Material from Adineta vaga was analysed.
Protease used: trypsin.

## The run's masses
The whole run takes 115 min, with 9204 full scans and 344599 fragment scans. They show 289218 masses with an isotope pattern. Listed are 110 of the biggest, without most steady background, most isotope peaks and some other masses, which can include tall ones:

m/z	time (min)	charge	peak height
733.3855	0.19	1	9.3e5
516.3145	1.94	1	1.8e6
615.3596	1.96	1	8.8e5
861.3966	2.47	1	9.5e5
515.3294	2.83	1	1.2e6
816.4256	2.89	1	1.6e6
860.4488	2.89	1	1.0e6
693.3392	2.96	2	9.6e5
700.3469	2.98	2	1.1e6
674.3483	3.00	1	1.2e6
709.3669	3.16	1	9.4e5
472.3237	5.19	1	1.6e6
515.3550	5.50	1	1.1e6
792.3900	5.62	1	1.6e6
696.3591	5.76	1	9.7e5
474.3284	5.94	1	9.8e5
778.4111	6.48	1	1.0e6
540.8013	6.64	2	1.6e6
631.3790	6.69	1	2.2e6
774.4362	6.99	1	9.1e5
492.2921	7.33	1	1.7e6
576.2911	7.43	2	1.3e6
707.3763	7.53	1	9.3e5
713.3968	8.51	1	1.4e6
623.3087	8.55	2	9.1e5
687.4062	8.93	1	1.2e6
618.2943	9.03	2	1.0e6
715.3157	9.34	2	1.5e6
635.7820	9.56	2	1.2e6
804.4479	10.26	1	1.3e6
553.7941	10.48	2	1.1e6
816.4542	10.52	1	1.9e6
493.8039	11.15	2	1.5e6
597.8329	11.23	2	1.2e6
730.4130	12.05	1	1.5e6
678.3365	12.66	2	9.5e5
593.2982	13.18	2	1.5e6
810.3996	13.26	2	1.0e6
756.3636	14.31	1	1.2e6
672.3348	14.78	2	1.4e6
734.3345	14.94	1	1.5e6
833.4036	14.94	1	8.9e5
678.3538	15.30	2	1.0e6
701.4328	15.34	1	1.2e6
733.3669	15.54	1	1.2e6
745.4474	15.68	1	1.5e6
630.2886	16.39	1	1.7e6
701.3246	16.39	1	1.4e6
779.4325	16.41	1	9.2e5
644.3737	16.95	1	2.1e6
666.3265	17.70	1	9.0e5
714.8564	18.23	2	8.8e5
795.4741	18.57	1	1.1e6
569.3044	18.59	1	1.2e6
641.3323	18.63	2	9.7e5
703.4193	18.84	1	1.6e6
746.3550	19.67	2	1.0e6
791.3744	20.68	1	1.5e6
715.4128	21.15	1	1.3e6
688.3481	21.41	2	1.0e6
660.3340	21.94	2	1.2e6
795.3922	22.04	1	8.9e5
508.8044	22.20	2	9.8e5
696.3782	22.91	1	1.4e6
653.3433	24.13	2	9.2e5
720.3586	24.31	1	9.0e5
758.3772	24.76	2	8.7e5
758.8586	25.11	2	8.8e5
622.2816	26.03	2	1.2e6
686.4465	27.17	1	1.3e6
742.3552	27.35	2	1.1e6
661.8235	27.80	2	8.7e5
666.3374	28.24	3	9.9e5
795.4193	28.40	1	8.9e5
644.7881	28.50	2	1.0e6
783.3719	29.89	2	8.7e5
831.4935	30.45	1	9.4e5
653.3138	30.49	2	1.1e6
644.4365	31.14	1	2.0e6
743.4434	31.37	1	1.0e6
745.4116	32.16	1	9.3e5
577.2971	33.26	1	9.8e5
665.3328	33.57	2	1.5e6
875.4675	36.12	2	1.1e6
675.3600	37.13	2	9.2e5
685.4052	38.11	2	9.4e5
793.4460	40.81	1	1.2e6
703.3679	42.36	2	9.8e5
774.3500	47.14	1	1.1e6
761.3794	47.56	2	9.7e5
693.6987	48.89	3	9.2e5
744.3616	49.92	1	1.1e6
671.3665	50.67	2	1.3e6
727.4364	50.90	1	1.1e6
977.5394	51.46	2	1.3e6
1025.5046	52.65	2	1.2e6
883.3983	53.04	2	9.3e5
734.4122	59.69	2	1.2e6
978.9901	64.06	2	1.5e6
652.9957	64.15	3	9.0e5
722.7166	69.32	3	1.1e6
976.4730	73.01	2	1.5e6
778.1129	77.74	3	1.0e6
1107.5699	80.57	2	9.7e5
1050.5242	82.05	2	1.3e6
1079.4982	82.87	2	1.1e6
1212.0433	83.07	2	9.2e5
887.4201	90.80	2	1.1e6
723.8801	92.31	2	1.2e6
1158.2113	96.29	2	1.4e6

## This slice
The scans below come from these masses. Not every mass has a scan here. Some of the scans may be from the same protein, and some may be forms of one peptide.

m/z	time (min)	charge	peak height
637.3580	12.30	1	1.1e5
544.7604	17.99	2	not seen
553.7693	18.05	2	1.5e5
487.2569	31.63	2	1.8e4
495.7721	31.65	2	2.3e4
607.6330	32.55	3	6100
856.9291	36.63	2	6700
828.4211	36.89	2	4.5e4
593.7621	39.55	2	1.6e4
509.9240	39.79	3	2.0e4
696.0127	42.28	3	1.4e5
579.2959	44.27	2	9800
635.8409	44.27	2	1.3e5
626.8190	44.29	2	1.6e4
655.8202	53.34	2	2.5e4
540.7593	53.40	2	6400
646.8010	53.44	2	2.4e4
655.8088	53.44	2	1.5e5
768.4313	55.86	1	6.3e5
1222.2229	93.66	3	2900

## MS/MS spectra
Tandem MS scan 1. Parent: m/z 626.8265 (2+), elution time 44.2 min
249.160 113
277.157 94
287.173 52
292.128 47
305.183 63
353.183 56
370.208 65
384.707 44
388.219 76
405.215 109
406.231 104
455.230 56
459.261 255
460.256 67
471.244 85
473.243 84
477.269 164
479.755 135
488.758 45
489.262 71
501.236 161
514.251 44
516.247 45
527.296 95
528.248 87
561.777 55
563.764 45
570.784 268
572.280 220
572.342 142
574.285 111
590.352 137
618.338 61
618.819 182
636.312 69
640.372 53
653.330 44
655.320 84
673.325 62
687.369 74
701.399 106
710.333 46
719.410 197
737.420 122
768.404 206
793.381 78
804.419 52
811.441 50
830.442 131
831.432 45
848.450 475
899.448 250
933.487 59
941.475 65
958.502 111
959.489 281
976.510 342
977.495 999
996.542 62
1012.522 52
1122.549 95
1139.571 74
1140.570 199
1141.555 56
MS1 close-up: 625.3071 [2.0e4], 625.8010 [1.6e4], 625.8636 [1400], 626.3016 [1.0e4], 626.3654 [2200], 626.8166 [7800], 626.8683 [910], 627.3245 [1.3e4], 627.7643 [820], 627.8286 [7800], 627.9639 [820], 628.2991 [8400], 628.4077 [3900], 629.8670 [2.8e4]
Best candidate: unassigned

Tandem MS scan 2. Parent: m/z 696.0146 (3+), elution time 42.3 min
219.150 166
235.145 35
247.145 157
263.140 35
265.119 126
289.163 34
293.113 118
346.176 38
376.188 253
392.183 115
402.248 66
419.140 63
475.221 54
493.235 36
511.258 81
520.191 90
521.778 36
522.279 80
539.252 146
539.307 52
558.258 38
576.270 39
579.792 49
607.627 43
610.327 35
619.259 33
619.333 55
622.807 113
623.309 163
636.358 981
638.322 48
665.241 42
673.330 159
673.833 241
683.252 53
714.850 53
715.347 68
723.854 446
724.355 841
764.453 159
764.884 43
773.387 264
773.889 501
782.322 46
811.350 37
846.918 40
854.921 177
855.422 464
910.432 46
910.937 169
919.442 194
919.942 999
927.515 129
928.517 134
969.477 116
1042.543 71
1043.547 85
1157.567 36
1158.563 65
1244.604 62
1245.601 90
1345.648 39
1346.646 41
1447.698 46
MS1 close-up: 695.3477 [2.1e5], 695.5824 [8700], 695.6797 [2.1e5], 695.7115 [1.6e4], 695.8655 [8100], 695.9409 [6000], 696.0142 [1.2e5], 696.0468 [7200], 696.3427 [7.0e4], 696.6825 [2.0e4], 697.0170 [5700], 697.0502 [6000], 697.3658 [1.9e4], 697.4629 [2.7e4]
Best candidate: FVEYVTTSEDYKPHLTR with an M+1 precursor (prob. 95%)
Identified fragments: 219.150 (a2); 247.145 (b2); 293.113 (internal EY); 376.188 (b3); 539.252 (b4); 579.792 (y9^2); 623.309 (y10^2); 638.322 (b5); 673.833 (y11^2); 715.347 (y12-H2O^2); 724.355 (y12^2); 764.884 (y13-H2O^2); 773.889 (y13^2); 846.918 (y14-NH3^2); 855.422 (y14^2); 910.937 (y15-H2O^2); 919.942 (y15^2); 969.477 (y16^2); 1158.563 (y9); 1245.601 (y10); 1346.646 (y11); 1447.698 (y12)

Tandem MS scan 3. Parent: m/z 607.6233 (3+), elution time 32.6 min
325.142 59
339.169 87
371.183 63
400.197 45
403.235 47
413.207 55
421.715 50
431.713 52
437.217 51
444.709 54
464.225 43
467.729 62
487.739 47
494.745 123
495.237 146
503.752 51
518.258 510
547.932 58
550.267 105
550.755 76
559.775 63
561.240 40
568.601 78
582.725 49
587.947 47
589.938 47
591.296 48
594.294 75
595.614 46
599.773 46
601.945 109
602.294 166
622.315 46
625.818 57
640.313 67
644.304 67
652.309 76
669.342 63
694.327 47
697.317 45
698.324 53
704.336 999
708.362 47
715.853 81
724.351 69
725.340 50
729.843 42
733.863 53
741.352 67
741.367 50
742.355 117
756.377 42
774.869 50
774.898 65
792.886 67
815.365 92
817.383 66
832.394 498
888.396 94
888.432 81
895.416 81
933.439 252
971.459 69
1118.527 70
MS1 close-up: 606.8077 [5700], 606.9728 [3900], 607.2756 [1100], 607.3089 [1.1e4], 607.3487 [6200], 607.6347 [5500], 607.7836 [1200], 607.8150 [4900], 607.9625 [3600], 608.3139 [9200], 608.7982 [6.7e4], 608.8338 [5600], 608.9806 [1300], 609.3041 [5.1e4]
Best candidate: THSK[Carbamidomethyl]ETFTQWDLDR (prob. 45%) or TH[Carbamidomethyl]SKETFTQWDLDR (prob. 15%) or [Carbamidomethyl]-THSKETFTQWDLDR (prob. 10%) or anything else (prob. 30%)
Identified fragments for the leading candidate: 371.183 (b6^2); 403.235 (y3); 444.709 (b7^2); 495.237 (b8^2); 518.258 (y4); 550.267 (b9-H2O^2); 550.755 (b9-NH3^2); 601.945 (precursor-NH3^3); 640.313 (b5); 652.309 (b10^2); 704.336 (y5); 741.352 (b6); 815.365 (y6-NH3); 832.394 (y6); 888.432 (b7); 933.439 (y7); 971.459 (b8-H2O)

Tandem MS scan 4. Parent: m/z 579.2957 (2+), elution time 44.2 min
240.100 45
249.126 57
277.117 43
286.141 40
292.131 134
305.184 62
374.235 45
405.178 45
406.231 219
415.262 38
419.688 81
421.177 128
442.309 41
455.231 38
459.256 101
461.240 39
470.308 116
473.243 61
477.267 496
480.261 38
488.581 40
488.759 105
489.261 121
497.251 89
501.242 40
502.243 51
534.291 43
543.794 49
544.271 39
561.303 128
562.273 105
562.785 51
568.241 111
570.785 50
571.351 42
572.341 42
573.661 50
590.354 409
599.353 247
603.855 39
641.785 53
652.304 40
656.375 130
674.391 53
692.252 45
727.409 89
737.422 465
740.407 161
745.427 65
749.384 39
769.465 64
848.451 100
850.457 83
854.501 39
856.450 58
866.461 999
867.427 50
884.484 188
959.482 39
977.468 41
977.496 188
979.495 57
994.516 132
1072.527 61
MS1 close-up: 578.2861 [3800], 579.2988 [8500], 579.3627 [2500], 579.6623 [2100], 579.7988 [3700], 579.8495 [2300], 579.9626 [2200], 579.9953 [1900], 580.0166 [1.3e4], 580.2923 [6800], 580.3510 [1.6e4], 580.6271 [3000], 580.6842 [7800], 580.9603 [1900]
Best candidate: YQEFIATTGK (prob. 99%)
Identified fragments: 249.126 (internal EF-CO); 277.117 (internal EF); 292.131 (b2); 305.184 (y3); 405.178 (internal QEF); 406.231 (y4); 421.177 (b3); 459.256 (y5-H2O); 461.240 (internal EFIA); 477.267 (y5); 488.759 (y9-H2O^2); 489.261 (y9-H2O^2+i); 568.241 (b4); 570.785 (precursor-NH3^2); 572.341 (y6-H2O); 590.354 (y6); 737.422 (y7); 848.451 (y8-H2O); 866.461 (y8); 977.496 (y9-NH3); 994.516 (y9)

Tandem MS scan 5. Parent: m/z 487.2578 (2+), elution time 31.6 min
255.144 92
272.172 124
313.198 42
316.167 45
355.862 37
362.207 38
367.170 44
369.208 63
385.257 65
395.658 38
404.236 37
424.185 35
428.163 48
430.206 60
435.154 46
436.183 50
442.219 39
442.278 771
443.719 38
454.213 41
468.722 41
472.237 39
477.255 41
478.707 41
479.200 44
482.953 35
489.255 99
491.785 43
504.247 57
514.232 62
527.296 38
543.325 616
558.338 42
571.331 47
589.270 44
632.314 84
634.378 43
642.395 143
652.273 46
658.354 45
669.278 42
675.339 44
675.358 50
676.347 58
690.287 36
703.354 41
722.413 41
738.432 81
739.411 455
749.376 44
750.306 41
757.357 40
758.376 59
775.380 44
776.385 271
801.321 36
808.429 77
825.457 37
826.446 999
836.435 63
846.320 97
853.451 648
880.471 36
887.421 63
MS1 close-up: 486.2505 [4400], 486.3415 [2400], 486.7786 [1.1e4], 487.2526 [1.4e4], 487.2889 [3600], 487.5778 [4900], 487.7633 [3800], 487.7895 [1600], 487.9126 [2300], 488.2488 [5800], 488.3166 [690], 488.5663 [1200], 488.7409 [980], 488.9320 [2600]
Best candidate: FSN[Ammonia-loss]VTGIPR (prob. 75%) or anything else (prob. 25%)
Identified fragments: 255.144 (y2-NH3); 272.172 (y2); 385.257 (y3); 442.278 (y4); 514.232 (b5-H2O); 543.325 (y5); 589.270 (b6); 642.395 (y6); 739.411 (y7); 808.429 (y8-H2O); 826.446 (y8)

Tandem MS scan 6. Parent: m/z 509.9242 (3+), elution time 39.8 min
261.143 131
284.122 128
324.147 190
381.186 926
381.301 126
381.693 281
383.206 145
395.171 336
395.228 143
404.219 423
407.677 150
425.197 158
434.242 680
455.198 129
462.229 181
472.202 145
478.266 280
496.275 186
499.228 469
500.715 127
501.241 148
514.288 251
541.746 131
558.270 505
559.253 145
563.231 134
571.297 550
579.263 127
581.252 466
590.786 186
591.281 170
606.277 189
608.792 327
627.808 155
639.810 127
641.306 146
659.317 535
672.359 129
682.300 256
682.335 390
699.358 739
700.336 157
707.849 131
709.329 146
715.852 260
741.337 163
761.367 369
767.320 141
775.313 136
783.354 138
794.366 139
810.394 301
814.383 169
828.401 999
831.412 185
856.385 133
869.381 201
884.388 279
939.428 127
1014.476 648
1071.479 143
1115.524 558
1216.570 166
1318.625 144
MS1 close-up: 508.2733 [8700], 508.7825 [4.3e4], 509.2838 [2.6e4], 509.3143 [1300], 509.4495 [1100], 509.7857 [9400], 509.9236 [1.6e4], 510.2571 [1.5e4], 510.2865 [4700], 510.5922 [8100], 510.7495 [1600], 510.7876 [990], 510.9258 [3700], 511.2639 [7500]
Best candidate: PITTTWEQHWTK (prob. 99%)
Identified fragments: 324.147 (internal HW); 395.228 (b4-H2O); 425.197 (internal HWT); 434.242 (y3); 496.275 (b5-H2O); 499.228 (y7-NH3^2); 514.288 (b5); 558.270 (y8^2); 571.297 (y4); 608.792 (y9^2); 659.317 (y10^2); 682.335 (y5-NH3); 699.358 (y5); 715.852 (y11^2); 810.394 (y6-H2O); 828.401 (y6); 1014.476 (y7); 1115.524 (y8); 1216.570 (y9)

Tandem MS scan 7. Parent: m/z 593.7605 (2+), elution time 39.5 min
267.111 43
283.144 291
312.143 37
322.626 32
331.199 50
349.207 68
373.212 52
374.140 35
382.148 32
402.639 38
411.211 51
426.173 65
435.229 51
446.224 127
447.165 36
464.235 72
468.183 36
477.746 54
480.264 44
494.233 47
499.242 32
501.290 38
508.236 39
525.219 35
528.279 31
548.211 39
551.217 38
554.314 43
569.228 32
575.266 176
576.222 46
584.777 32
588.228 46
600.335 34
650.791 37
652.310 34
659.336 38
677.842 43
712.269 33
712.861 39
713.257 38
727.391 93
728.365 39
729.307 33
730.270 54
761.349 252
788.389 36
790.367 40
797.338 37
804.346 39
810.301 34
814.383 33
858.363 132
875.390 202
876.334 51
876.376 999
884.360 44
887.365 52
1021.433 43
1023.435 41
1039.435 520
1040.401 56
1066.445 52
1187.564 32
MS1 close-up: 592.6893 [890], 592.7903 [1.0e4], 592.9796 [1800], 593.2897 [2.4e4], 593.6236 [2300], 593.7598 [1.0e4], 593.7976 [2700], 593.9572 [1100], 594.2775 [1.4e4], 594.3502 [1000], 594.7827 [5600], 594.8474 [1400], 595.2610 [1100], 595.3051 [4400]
Best candidate: no reliable match

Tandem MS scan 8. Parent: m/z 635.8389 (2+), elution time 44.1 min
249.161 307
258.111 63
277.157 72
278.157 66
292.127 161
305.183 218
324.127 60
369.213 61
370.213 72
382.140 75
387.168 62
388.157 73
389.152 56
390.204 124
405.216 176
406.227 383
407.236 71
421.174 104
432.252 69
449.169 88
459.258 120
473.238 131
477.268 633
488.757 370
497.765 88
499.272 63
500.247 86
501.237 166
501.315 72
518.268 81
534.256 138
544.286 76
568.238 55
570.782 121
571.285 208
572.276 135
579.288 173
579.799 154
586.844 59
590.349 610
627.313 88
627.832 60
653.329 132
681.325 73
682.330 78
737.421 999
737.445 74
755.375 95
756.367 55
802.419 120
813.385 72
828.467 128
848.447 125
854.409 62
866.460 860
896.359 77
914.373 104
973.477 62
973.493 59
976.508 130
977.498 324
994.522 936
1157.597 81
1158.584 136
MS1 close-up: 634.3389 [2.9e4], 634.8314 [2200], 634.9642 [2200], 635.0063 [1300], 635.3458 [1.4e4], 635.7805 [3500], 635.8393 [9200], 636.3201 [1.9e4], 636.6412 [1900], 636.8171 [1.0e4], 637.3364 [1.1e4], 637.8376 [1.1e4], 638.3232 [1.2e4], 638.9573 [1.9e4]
Relative to scan 4, the neutral mass is about 113.09 Da heavier. The two peak together, so the shorter may have broken off the longer in the ion source. Recurring here: that scan's y3, y4, y5, y6, y7, y8 and y9. Moved by the same mass: that scan's b2 to 405.216 (b3 here), b3 to 534.256 (b4 here), b4 to 681.325 (b5 here).
Best candidate: LYQEFIATTGK (prob. 99%)
Identified fragments: 249.161 (a2); 258.111 (internal QE); 277.157 (b2); 292.127 (internal YQ); 305.183 (y3); 369.213 (y7^2); 390.204 (internal EFI); 405.216 (b3); 406.227 (y4); 421.174 (internal YQE); 459.258 (y5-H2O); 477.268 (y5); 488.757 (y9-H2O^2); 497.765 (y9^2); 534.256 (b4); 568.238 (internal YQEF); 570.782 (y10-NH3^2); 579.288 (y10^2); 590.349 (y6); 627.313 (precursor-NH3^2); 653.329 (a5); 681.325 (b5); 737.421 (y7); 848.447 (y8-H2O); 866.460 (y8); 976.508 (y9-H2O); 977.498 (y9-NH3); 994.522 (y9); 1157.597 (y10)

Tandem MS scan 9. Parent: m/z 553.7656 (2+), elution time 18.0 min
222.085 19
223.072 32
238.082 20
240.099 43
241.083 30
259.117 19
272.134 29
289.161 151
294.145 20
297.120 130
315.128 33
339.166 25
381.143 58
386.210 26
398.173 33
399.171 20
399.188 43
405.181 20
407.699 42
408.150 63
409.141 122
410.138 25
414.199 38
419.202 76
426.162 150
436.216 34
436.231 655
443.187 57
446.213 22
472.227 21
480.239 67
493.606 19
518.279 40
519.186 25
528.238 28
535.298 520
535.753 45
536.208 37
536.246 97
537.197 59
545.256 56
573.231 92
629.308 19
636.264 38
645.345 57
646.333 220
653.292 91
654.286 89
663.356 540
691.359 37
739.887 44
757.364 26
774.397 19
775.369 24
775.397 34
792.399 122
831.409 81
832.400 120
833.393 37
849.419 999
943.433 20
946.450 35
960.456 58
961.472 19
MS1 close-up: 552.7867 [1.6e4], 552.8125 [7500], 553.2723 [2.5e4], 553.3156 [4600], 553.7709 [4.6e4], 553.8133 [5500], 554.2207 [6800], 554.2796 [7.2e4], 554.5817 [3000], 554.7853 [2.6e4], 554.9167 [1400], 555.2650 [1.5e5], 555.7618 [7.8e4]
Best candidate: EQGEQVFNR (prob. 99%)
Identified fragments: 240.099 (b2-H2O); 241.083 (b2-NH3); 272.134 (y2-NH3); 289.161 (y2); 297.120 (b3-H2O); 315.128 (b3); 414.199 (internal GEQV); 419.202 (y3-NH3); 426.162 (b4-H2O); 436.231 (y3); 443.187 (internal QGEQ); 480.239 (y8-H2O^2); 535.298 (y4); 545.256 (precursor-NH3^2); 646.333 (y5-NH3); 653.292 (b6-H2O); 663.356 (y5); 775.369 (y6-NH3); 792.399 (y6); 831.409 (y7-H2O); 832.400 (y7-NH3); 849.419 (y7); 960.456 (y8-NH3)

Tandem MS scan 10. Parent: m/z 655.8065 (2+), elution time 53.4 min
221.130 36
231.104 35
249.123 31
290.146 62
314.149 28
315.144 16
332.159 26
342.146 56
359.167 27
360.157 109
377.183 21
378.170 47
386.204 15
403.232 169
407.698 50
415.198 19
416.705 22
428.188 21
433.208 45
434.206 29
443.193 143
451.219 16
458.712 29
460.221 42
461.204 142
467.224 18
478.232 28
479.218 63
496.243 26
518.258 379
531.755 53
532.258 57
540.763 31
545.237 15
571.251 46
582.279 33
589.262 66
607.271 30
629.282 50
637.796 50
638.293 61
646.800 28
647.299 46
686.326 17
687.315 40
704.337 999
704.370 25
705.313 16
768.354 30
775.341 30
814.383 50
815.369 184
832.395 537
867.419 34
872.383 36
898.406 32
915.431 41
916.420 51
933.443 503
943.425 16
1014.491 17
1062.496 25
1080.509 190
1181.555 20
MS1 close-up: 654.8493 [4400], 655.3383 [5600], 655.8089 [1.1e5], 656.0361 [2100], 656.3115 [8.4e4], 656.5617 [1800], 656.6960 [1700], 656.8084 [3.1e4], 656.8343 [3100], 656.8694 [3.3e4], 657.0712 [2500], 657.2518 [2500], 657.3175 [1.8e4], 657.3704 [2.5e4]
Best candidate: ETFTQWDLDR (prob. 99%)
Identified fragments: 221.130 (internal TF-CO); 249.123 (internal TF); 290.146 (y2); 315.144 (internal QW); 360.157 (b3-H2O); 377.183 (internal FTQ); 378.170 (b3); 386.204 (y3-NH3); 403.232 (y3); 407.698 (y6-H2O^2); 415.198 (internal WDL); 416.705 (y6^2); 451.219 (a4); 458.712 (y7-NH3^2); 461.204 (b4-H2O); 467.224 (y7^2); 478.232 (internal TFTQ); 479.218 (b4); 518.258 (y4); 531.755 (y8-H2O^2); 532.258 (y8-H2O^2+i); 540.763 (y8^2); 582.279 (y9-H2O^2); 589.262 (b5-H2O); 607.271 (b5); 646.800 (precursor-H2O^2); 647.299 (precursor-NH3^2); 686.326 (y5-H2O); 687.315 (y5-NH3); 704.337 (y5); 775.341 (b6-H2O); 814.383 (y6-H2O); 815.369 (y6-NH3); 832.395 (y6); 915.431 (y7-H2O); 916.420 (y7-NH3); 933.443 (y7); 1062.496 (y8-H2O); 1080.509 (y8); 1181.555 (y9)

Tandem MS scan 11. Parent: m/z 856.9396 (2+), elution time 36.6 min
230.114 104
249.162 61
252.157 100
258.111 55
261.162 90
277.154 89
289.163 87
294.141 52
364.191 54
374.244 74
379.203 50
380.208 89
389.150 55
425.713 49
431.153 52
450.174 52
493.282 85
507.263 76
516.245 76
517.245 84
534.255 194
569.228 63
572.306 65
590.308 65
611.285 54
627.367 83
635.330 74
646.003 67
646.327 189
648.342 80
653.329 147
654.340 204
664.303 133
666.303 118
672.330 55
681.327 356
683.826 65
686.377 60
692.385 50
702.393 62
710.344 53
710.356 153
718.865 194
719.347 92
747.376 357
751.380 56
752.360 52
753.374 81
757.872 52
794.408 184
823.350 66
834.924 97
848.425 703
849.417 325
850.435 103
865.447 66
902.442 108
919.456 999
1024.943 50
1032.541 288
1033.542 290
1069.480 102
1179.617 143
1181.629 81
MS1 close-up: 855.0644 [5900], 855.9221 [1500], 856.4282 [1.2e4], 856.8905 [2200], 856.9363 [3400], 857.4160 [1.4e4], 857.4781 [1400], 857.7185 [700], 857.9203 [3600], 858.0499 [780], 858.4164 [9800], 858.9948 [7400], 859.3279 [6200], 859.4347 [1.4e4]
Compared with scan 8, this peptide measures about 442.20 Da heavier. Recurring here: that scan's b2, b4 and b5. Moved by the same mass: that scan's y3 to 747.376 (y6 here), y4 to 848.425 (y7 here), y5 to 919.456 (y8 here), y6 to 1032.541 (y9 here), y7 to 1179.617 (y10 here).
Best candidate: LYQEFIATTGK[Carbamidomethyl]DNR (prob. 70%) or LYQEFIATTGKD[Carbamidomethyl]NR (prob. 5%) or anything else (prob. 25%)
Identified fragments for the leading candidate: 230.114 (internal QE-CO); 249.162 (a2); 258.111 (internal QE); 261.162 (internal FI); 277.154 (b2); 289.163 (y2); 516.245 (b4-H2O); 534.255 (b4); 590.308 (y10^2); 646.327 (y5); 653.329 (a5); 664.303 (b5-NH3); 681.327 (b5); 710.344 (y12-NH3^2); 718.865 (y12^2); 747.376 (y6); 794.408 (b6); 848.425 (y7); 865.447 (b7); 902.442 (y8-NH3); 919.456 (y8); 1032.541 (y9); 1033.542 (y9+i); 1179.617 (y10)

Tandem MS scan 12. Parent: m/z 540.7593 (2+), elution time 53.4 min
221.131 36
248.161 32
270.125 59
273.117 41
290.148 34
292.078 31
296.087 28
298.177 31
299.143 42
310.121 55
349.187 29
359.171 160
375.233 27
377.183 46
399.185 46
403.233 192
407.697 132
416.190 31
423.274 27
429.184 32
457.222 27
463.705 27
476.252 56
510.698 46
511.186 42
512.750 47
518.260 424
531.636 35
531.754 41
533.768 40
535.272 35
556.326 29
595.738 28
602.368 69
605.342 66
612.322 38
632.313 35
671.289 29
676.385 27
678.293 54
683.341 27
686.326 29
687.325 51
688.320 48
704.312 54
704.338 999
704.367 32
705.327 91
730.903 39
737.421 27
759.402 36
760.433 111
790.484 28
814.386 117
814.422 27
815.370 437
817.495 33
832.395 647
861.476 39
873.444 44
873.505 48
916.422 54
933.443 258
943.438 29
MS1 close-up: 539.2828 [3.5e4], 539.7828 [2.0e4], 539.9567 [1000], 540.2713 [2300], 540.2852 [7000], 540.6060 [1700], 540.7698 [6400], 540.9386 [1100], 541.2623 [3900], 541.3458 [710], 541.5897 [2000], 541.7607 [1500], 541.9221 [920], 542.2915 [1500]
Relative to scan 10, this peptide measures about 230.09 Da lighter. The peaks in common include that scan's y2, y3, y4, y5, y6 and y7. Shifted by that mass: scan 10's b5 to 377.183 (b3 here).
Best candidate: FTQWDLDR (prob. 99%)
Identified fragments: 221.131 (a2); 273.117 (y2-NH3); 290.148 (y2); 349.187 (a3); 359.171 (b3-H2O); 377.183 (b3); 403.233 (y3); 407.697 (y6-H2O^2); 518.260 (y4); 531.754 (precursor-H2O^2); 678.293 (b5); 686.326 (y5-H2O); 704.338 (y5); 814.386 (y6-H2O); 815.370 (y6-NH3); 832.395 (y6); 916.422 (y7-NH3); 933.443 (y7)

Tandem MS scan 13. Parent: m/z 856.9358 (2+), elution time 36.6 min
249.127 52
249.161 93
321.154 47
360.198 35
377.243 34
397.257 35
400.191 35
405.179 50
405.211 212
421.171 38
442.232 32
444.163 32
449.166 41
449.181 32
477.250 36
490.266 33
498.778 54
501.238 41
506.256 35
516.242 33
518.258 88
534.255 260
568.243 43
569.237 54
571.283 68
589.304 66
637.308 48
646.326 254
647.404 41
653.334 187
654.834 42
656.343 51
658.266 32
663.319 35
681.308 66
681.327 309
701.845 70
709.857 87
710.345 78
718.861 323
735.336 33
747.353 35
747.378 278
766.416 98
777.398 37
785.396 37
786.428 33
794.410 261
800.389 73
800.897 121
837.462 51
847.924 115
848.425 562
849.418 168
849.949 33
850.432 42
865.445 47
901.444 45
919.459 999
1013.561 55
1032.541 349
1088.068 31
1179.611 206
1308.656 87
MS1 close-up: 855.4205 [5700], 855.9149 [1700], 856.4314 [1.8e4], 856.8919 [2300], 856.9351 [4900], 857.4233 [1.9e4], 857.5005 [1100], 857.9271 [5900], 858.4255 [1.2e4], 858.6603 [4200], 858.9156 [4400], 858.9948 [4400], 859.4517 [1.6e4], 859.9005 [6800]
Compared with scan 8, the neutral mass is about 442.19 Da heavier. Shared peaks include scan 8's b3, b4 and b5. Moved by the same mass: that scan's y3 to 747.378 (y6 here), y4 to 848.425 (y7 here), y5 to 919.459 (y8 here), y6 to 1032.541 (y9 here), y7 to 1179.611 (y10 here).
Best candidate: LYQEFIATTGK[Carbamidomethyl]DNR (prob. 65%) or anything else (prob. 35%)
Identified fragments: 249.161 (a2); 405.179 (internal QEF); 405.211 (b3); 421.171 (internal YQE); 516.242 (b4-H2O); 518.258 (internal QEFI); 534.255 (b4); 568.243 (internal YQEF); 589.304 (y4); 646.326 (y5); 653.334 (a5); 654.834 (y11^2); 663.319 (b5-H2O); 681.327 (b5); 709.857 (y12-H2O^2); 710.345 (y12-NH3^2); 718.861 (y12^2); 747.378 (y6); 766.416 (a6); 794.410 (b6); 800.389 (y13^2); 800.897 (y13^2+i); 847.924 (precursor-H2O^2); 848.425 (y7); 865.445 (b7); 901.444 (y8-H2O); 919.459 (y8); 1032.541 (y9); 1179.611 (y10); 1308.656 (y11)

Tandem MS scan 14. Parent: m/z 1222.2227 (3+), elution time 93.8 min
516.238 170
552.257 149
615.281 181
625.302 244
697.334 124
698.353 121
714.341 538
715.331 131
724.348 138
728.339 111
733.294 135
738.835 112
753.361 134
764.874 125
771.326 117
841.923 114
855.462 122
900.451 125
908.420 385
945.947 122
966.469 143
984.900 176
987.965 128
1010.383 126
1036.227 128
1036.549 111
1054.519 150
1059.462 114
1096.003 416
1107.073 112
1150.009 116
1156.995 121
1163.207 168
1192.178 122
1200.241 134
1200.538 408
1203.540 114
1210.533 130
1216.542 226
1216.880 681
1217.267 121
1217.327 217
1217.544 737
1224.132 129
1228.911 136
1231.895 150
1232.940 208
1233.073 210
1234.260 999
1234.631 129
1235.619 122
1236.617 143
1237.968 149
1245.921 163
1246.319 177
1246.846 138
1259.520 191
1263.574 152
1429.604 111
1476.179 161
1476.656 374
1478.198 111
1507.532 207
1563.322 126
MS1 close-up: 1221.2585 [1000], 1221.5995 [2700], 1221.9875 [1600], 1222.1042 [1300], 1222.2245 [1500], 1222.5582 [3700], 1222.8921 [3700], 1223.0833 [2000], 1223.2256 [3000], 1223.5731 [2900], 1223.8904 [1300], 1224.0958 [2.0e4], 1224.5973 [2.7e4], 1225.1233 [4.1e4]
Best candidate: no confident match

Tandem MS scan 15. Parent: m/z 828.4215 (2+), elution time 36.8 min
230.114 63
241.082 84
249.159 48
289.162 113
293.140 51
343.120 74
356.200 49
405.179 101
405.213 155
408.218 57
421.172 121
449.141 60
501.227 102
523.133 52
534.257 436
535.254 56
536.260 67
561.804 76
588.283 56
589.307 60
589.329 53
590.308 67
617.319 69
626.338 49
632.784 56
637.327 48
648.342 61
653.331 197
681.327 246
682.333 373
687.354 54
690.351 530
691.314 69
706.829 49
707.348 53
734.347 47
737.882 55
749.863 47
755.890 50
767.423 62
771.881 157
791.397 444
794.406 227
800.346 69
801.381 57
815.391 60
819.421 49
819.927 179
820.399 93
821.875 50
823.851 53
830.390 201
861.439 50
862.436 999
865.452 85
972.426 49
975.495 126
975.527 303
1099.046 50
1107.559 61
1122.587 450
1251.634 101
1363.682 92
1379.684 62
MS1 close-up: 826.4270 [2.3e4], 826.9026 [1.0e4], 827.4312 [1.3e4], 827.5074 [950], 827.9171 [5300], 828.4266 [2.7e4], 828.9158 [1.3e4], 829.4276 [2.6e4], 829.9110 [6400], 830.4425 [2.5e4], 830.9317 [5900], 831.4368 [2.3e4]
Against scan 8, the neutral mass is about 385.17 Da heavier. Shared peaks include scan 8's b3, b4 and b5. Shifted by that mass: scan 8's y3 to 690.351 (y6 here), y4 to 791.397 (y7 here), y5 to 862.436 (y8 here), y6 to 975.527 (y9 here), y7 to 1122.587 (y10 here).
Best candidate: LYQEFIATTGKDNR (prob. 99%)
Identified fragments: 249.159 (a2); 289.162 (y2); 405.179 (internal QEF); 405.213 (b3); 421.172 (internal YQE); 534.257 (b4); 561.804 (y10^2); 589.307 (y5); 617.319 (y11-H2O^2); 653.331 (a5); 681.327 (b5); 690.351 (y6); 771.881 (y13^2); 791.397 (y7); 794.406 (b6); 819.421 (precursor-H2O^2); 862.436 (y8); 865.452 (b7); 975.527 (y9); 1122.587 (y10); 1251.634 (y11); 1379.684 (y12)

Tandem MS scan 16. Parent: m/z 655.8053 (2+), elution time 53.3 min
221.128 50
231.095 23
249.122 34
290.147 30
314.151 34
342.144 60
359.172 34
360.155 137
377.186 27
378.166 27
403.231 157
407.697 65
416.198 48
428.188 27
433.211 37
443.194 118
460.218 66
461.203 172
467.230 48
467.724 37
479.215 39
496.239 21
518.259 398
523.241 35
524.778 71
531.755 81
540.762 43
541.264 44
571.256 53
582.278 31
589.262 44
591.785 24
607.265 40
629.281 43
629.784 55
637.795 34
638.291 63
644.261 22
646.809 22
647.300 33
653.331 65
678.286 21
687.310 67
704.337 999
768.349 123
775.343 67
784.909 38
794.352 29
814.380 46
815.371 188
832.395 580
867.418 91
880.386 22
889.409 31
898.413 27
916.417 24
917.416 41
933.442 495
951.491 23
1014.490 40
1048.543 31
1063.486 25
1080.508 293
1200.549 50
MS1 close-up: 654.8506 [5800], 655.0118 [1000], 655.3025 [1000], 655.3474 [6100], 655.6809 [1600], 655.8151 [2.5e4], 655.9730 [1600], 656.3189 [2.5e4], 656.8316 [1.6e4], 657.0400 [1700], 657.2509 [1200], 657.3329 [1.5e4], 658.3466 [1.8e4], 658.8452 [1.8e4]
Same precursor as scan 10 and at about the same time. Shared peaks include that scan's y3, y4, y5, y6, y7, y7^2, y8 and y8^2.
Best candidate: ETFTQWDLDR (prob. 99%)
Identified fragments: 221.128 (internal TF-CO); 231.095 (b2); 249.122 (internal TF); 290.147 (y2); 360.155 (b3-H2O); 378.166 (b3); 403.231 (y3); 407.697 (y6-H2O^2); 461.203 (b4-H2O); 467.230 (y7^2); 479.215 (b4); 518.259 (y4); 531.755 (y8-H2O^2); 540.762 (y8^2); 541.264 (y8^2+i); 582.278 (y9-H2O^2); 589.262 (b5-H2O); 607.265 (b5); 646.809 (precursor-H2O^2); 647.300 (precursor-NH3^2); 687.310 (y5-NH3); 704.337 (y5); 775.343 (b6-H2O); 814.380 (y6-H2O); 815.371 (y6-NH3); 832.395 (y6); 916.417 (y7-NH3); 933.442 (y7); 1063.486 (y8-NH3); 1080.508 (y8)

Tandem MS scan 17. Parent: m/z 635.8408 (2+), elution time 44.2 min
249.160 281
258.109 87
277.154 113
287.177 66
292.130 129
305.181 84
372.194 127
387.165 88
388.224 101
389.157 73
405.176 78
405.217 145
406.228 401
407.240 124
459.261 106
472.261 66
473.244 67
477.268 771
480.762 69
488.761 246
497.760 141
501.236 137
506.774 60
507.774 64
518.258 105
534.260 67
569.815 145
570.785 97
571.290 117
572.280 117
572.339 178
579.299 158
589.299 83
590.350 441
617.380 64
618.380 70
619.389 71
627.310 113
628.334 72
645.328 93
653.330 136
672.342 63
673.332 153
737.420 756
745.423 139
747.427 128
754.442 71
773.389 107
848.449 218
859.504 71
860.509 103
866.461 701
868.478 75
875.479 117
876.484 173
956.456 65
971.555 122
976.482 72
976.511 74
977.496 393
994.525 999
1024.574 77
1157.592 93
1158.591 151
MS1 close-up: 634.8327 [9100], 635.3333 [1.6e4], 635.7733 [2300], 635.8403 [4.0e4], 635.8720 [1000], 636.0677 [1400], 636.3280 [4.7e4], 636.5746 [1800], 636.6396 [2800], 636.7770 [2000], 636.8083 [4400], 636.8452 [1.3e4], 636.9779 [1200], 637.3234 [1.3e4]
The same precursor as scan 8 and at about the same time. The peaks in common include that scan's y5, y6, y7, y8, y9, y9^2, y10 and y10^2.
Best candidate: LYQEFIATTGK (prob. 99%)
Identified fragments: 249.160 (a2); 258.109 (internal QE); 277.154 (b2); 292.130 (internal YQ); 305.181 (y3); 387.165 (internal QEF-H2O); 388.224 (y4-H2O); 405.176 (internal QEF); 405.217 (b3); 406.228 (y4); 459.261 (y5-H2O); 477.268 (y5); 488.761 (y9-H2O^2); 497.760 (y9^2); 518.258 (internal QEFI); 534.260 (b4); 570.785 (y10-NH3^2); 571.290 (y10-NH3^2+i); 572.339 (y6-H2O); 579.299 (y10^2); 590.350 (y6); 737.420 (y7); 848.449 (y8-H2O); 866.461 (y8); 976.511 (y9-H2O); 977.496 (y9-NH3); 994.525 (y9); 1157.592 (y10)

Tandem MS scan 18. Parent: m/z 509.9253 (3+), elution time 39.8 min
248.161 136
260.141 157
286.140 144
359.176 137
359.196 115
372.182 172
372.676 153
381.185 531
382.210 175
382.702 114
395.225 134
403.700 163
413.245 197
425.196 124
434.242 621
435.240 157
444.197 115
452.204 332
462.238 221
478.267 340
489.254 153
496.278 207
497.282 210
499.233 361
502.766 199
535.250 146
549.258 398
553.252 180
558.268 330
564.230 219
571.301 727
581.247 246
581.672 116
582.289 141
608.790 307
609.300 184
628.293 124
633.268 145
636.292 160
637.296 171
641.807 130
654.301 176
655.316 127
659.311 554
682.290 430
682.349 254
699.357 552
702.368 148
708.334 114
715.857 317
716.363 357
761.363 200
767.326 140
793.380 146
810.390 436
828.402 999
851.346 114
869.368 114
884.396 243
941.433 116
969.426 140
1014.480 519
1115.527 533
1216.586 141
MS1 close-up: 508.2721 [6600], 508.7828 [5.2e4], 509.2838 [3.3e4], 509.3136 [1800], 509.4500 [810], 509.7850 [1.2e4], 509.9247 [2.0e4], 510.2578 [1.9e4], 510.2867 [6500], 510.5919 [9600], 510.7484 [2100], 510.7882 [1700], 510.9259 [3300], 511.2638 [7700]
The same precursor as scan 6 and at about the same time. Recurring here: scan 6's y6, y7, y8, y8^2, y9, y9^2, y10^2 and y11^2.
Best candidate: PITTTWEQHWTK (prob. 99%)
Identified fragments: 248.161 (y2); 395.225 (b4-H2O); 413.245 (b4); 425.196 (internal HWT); 434.242 (y3); 452.204 (internal QHW); 496.278 (b5-H2O); 499.233 (y7-NH3^2); 549.258 (y8-H2O^2); 553.252 (internal QHWT); 558.268 (y8^2); 571.301 (y4); 581.247 (internal WEQH); 608.790 (y9^2); 659.311 (y10^2); 682.349 (b6-H2O); 699.357 (y5); 715.857 (y11^2); 716.363 (y11^2+i); 810.390 (y6-H2O); 828.402 (y6); 1014.480 (y7); 1115.527 (y8); 1216.586 (y9)

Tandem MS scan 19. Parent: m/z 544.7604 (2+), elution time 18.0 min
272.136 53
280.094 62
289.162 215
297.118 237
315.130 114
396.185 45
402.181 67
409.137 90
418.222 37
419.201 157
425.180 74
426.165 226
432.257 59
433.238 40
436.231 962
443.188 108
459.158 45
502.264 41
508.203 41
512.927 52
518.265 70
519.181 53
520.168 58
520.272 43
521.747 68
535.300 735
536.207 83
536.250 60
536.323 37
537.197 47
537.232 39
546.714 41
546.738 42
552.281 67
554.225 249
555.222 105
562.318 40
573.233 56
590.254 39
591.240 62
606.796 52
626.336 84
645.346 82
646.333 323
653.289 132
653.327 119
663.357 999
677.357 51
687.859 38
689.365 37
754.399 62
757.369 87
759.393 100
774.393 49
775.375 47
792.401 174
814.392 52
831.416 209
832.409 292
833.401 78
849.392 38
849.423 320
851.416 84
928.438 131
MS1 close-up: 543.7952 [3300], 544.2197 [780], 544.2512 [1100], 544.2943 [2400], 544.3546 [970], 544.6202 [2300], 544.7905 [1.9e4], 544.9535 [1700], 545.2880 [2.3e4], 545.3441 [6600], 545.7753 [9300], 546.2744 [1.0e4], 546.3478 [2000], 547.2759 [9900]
Against scan 9, the neutral mass is about 18.01 Da lighter. Recurring here: scan 9's y2, y3, y4, y5, y6 and y7. Shifted by that mass: scan 9's b3 to 297.118.
Best candidate: [Glu->pyro-Glu]-EQGEQVFNR (prob. 75%) or anything else (prob. 25%)
Identified fragments: 272.136 (y2-NH3); 280.094 (b3-NH3); 289.162 (y2); 297.118 (b3); 315.130 (internal QGE); 409.137 (b4-NH3); 418.222 (y3-H2O); 419.201 (y3-NH3); 426.165 (b4); 436.231 (y3); 443.188 (internal QGEQ); 535.300 (y4); 536.207 (b5-H2O); 536.250 (precursor-NH3^2); 537.197 (b5-NH3); 554.225 (b5); 646.333 (y5-NH3); 653.289 (b6); 663.357 (y5); 774.393 (y6-H2O); 775.375 (y6-NH3); 792.401 (y6); 831.416 (y7-H2O); 849.423 (y7)

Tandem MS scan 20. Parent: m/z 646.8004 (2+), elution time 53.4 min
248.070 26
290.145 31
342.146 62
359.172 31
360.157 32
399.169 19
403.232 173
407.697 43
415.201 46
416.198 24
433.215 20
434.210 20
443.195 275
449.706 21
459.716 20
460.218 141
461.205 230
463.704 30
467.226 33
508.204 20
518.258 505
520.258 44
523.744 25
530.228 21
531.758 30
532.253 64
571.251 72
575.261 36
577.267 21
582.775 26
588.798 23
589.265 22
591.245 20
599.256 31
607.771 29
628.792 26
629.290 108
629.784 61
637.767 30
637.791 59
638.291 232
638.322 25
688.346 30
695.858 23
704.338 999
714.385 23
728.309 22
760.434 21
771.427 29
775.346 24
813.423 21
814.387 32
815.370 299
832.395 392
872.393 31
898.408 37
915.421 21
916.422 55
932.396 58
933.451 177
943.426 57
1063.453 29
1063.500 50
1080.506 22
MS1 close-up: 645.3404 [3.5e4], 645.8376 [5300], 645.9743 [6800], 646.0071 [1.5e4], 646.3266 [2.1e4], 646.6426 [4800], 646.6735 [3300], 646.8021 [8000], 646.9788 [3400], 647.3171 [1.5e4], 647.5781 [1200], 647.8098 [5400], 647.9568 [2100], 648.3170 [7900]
Compared with scan 16, this peptide measures about 18.01 Da lighter. Recurring here: that scan's y2, y3, y4, y5, y6, y7, y7^2 and y8. Shifted by that mass: that scan's b3 to 360.157, b4 to 461.205, b5 to 589.265.
Best candidate: [Glu->pyro-Glu]-ETFTQWDLDR (prob. 70%) or anything else (prob. 30%)
Identified fragments: 290.145 (y2); 342.146 (b3-H2O); 360.157 (b3); 403.232 (y3); 407.697 (y6-H2O^2); 415.201 (internal WDL); 443.195 (b4-H2O); 461.205 (b4); 467.226 (y7^2); 518.258 (y4); 530.228 (internal WDLD); 531.758 (y8-H2O^2); 532.253 (y8-NH3^2); 571.251 (b5-H2O); 582.775 (y9-NH3^2); 589.265 (b5); 637.791 (precursor-H2O^2); 638.291 (precursor-NH3^2); 704.338 (y5); 775.346 (b6); 814.387 (y6-H2O); 815.370 (y6-NH3); 832.395 (y6); 915.421 (y7-H2O); 916.422 (y7-NH3); 933.451 (y7); 1063.500 (y8-NH3); 1080.506 (y8)

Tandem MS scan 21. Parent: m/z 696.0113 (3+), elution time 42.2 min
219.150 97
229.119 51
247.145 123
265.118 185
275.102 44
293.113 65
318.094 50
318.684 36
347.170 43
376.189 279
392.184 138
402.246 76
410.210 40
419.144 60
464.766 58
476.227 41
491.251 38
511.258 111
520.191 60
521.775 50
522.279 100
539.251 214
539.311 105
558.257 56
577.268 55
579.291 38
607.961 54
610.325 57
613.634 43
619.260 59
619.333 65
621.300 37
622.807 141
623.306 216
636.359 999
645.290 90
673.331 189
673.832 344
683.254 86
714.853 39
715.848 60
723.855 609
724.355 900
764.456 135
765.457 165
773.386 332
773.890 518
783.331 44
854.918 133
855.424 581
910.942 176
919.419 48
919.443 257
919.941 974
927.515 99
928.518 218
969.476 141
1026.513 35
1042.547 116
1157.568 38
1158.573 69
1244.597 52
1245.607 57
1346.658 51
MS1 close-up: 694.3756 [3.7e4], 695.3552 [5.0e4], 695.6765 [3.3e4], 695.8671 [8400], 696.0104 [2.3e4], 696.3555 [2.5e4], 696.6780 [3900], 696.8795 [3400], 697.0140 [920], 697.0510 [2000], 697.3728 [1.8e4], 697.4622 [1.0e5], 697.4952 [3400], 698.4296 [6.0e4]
Best candidate: FVEYVTTSEDYKPHLTR with an M+1 precursor (prob. 99%)
Identified fragments: 219.150 (a2); 247.145 (b2); 265.118 (internal EY-CO); 275.102 (internal EY-H2O); 293.113 (internal EY); 376.189 (b3); 539.251 (b4); 613.634 (y15^3); 623.306 (y10^2); 673.832 (y11^2); 715.848 (y12-NH3^2); 724.355 (y12^2); 773.890 (y13^2); 855.424 (y14^2); 910.942 (y15-H2O^2); 919.941 (y15^2); 969.476 (y16^2); 1158.573 (y9); 1245.607 (y10); 1346.658 (y11)

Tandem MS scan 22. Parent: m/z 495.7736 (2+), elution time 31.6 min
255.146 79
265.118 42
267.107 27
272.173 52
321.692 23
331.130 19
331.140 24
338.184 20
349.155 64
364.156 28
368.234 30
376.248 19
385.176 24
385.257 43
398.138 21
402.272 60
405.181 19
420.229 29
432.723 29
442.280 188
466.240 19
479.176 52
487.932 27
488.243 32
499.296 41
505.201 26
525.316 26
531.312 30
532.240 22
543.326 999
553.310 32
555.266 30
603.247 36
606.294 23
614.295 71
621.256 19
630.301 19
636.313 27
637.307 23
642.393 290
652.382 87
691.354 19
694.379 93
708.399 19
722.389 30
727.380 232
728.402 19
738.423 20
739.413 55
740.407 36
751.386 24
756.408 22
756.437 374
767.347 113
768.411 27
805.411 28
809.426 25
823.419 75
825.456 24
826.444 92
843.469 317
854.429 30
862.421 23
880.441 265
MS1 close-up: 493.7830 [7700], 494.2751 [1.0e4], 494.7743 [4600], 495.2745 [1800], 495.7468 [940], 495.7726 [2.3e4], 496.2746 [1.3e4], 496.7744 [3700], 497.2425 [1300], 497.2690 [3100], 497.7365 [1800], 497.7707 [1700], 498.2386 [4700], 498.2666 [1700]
Best candidate: FSNVTGIPR (prob. 99%)
Identified fragments: 255.146 (y2-NH3); 272.173 (y2); 331.140 (b3-H2O); 349.155 (b3); 368.234 (y3-NH3); 385.257 (y3); 442.280 (y4); 525.316 (y5-H2O); 532.240 (b5-NH3); 543.326 (y5); 606.294 (b6); 642.393 (y6); 738.423 (y7-H2O); 739.413 (y7-NH3); 756.437 (y7); 825.456 (y8-H2O); 826.444 (y8-NH3); 843.469 (y8)

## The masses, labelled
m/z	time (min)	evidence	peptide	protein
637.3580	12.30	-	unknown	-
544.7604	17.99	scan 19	[Glu->pyro-Glu]-EQGEQVFNR (uncertain)	EF-hand domain-containing protein (A0A816ETH6), if the peptide is right
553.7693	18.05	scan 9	EQGEQVFNR	EF-hand domain-containing protein (A0A816ETH6)
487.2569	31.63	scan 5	FSN[Ammonia-loss]VTGIPR (uncertain)	EF-hand domain-containing protein (A0A816ETH6), if the peptide is right
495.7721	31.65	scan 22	FSNVTGIPR	EF-hand domain-containing protein (A0A816ETH6)
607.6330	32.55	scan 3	THSK[Carbamidomethyl]ETFTQWDLDR (only a guess)	EF-hand domain-containing protein (A0A816ETH6), if the peptide is right
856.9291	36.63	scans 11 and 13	LYQEFIATTGK[Carbamidomethyl]DNR (uncertain)	a variant or close relative of EF-hand domain-containing protein (A0A816ETH6), if the peptide is right
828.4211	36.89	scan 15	LYQEFIATTGKDNR	a variant or close relative of EF-hand domain-containing protein (A0A816ETH6)
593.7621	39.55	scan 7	unknown	-
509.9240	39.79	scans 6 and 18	PITTTWEQHWTK	EF-hand domain-containing protein (A0A816ETH6)
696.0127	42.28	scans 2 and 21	FVEYVTTSEDYKPHLTR with an M+1 precursor	EF-hand domain-containing protein (A0A816ETH6)
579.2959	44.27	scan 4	YQEFIATTGK	a variant or close relative of EF-hand domain-containing protein (A0A816ETH6)
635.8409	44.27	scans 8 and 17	LYQEFIATTGK	a variant or close relative of EF-hand domain-containing protein (A0A816ETH6)
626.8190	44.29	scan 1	unknown	-
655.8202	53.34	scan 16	ETFTQWDLDR	EF-hand domain-containing protein (A0A816ETH6)
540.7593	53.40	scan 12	FTQWDLDR	EF-hand domain-containing protein (A0A816ETH6)
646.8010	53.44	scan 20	[Glu->pyro-Glu]-ETFTQWDLDR (uncertain)	EF-hand domain-containing protein (A0A816ETH6), if the peptide is right
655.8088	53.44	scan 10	ETFTQWDLDR	EF-hand domain-containing protein (A0A816ETH6)
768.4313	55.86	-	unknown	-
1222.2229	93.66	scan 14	unknown	-

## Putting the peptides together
- Scans 2, 4, 6, 8, 9, 10, 12, 15, 16, 17, 18, 21 and 22: 9 peptides of EF-hand domain-containing protein (XAT740_LOCUS54920, A0A816ETH6, Adineta ricciae) or of its close relatives. Scans 3, 5, 11, 13, 19 and 20 may belong here too.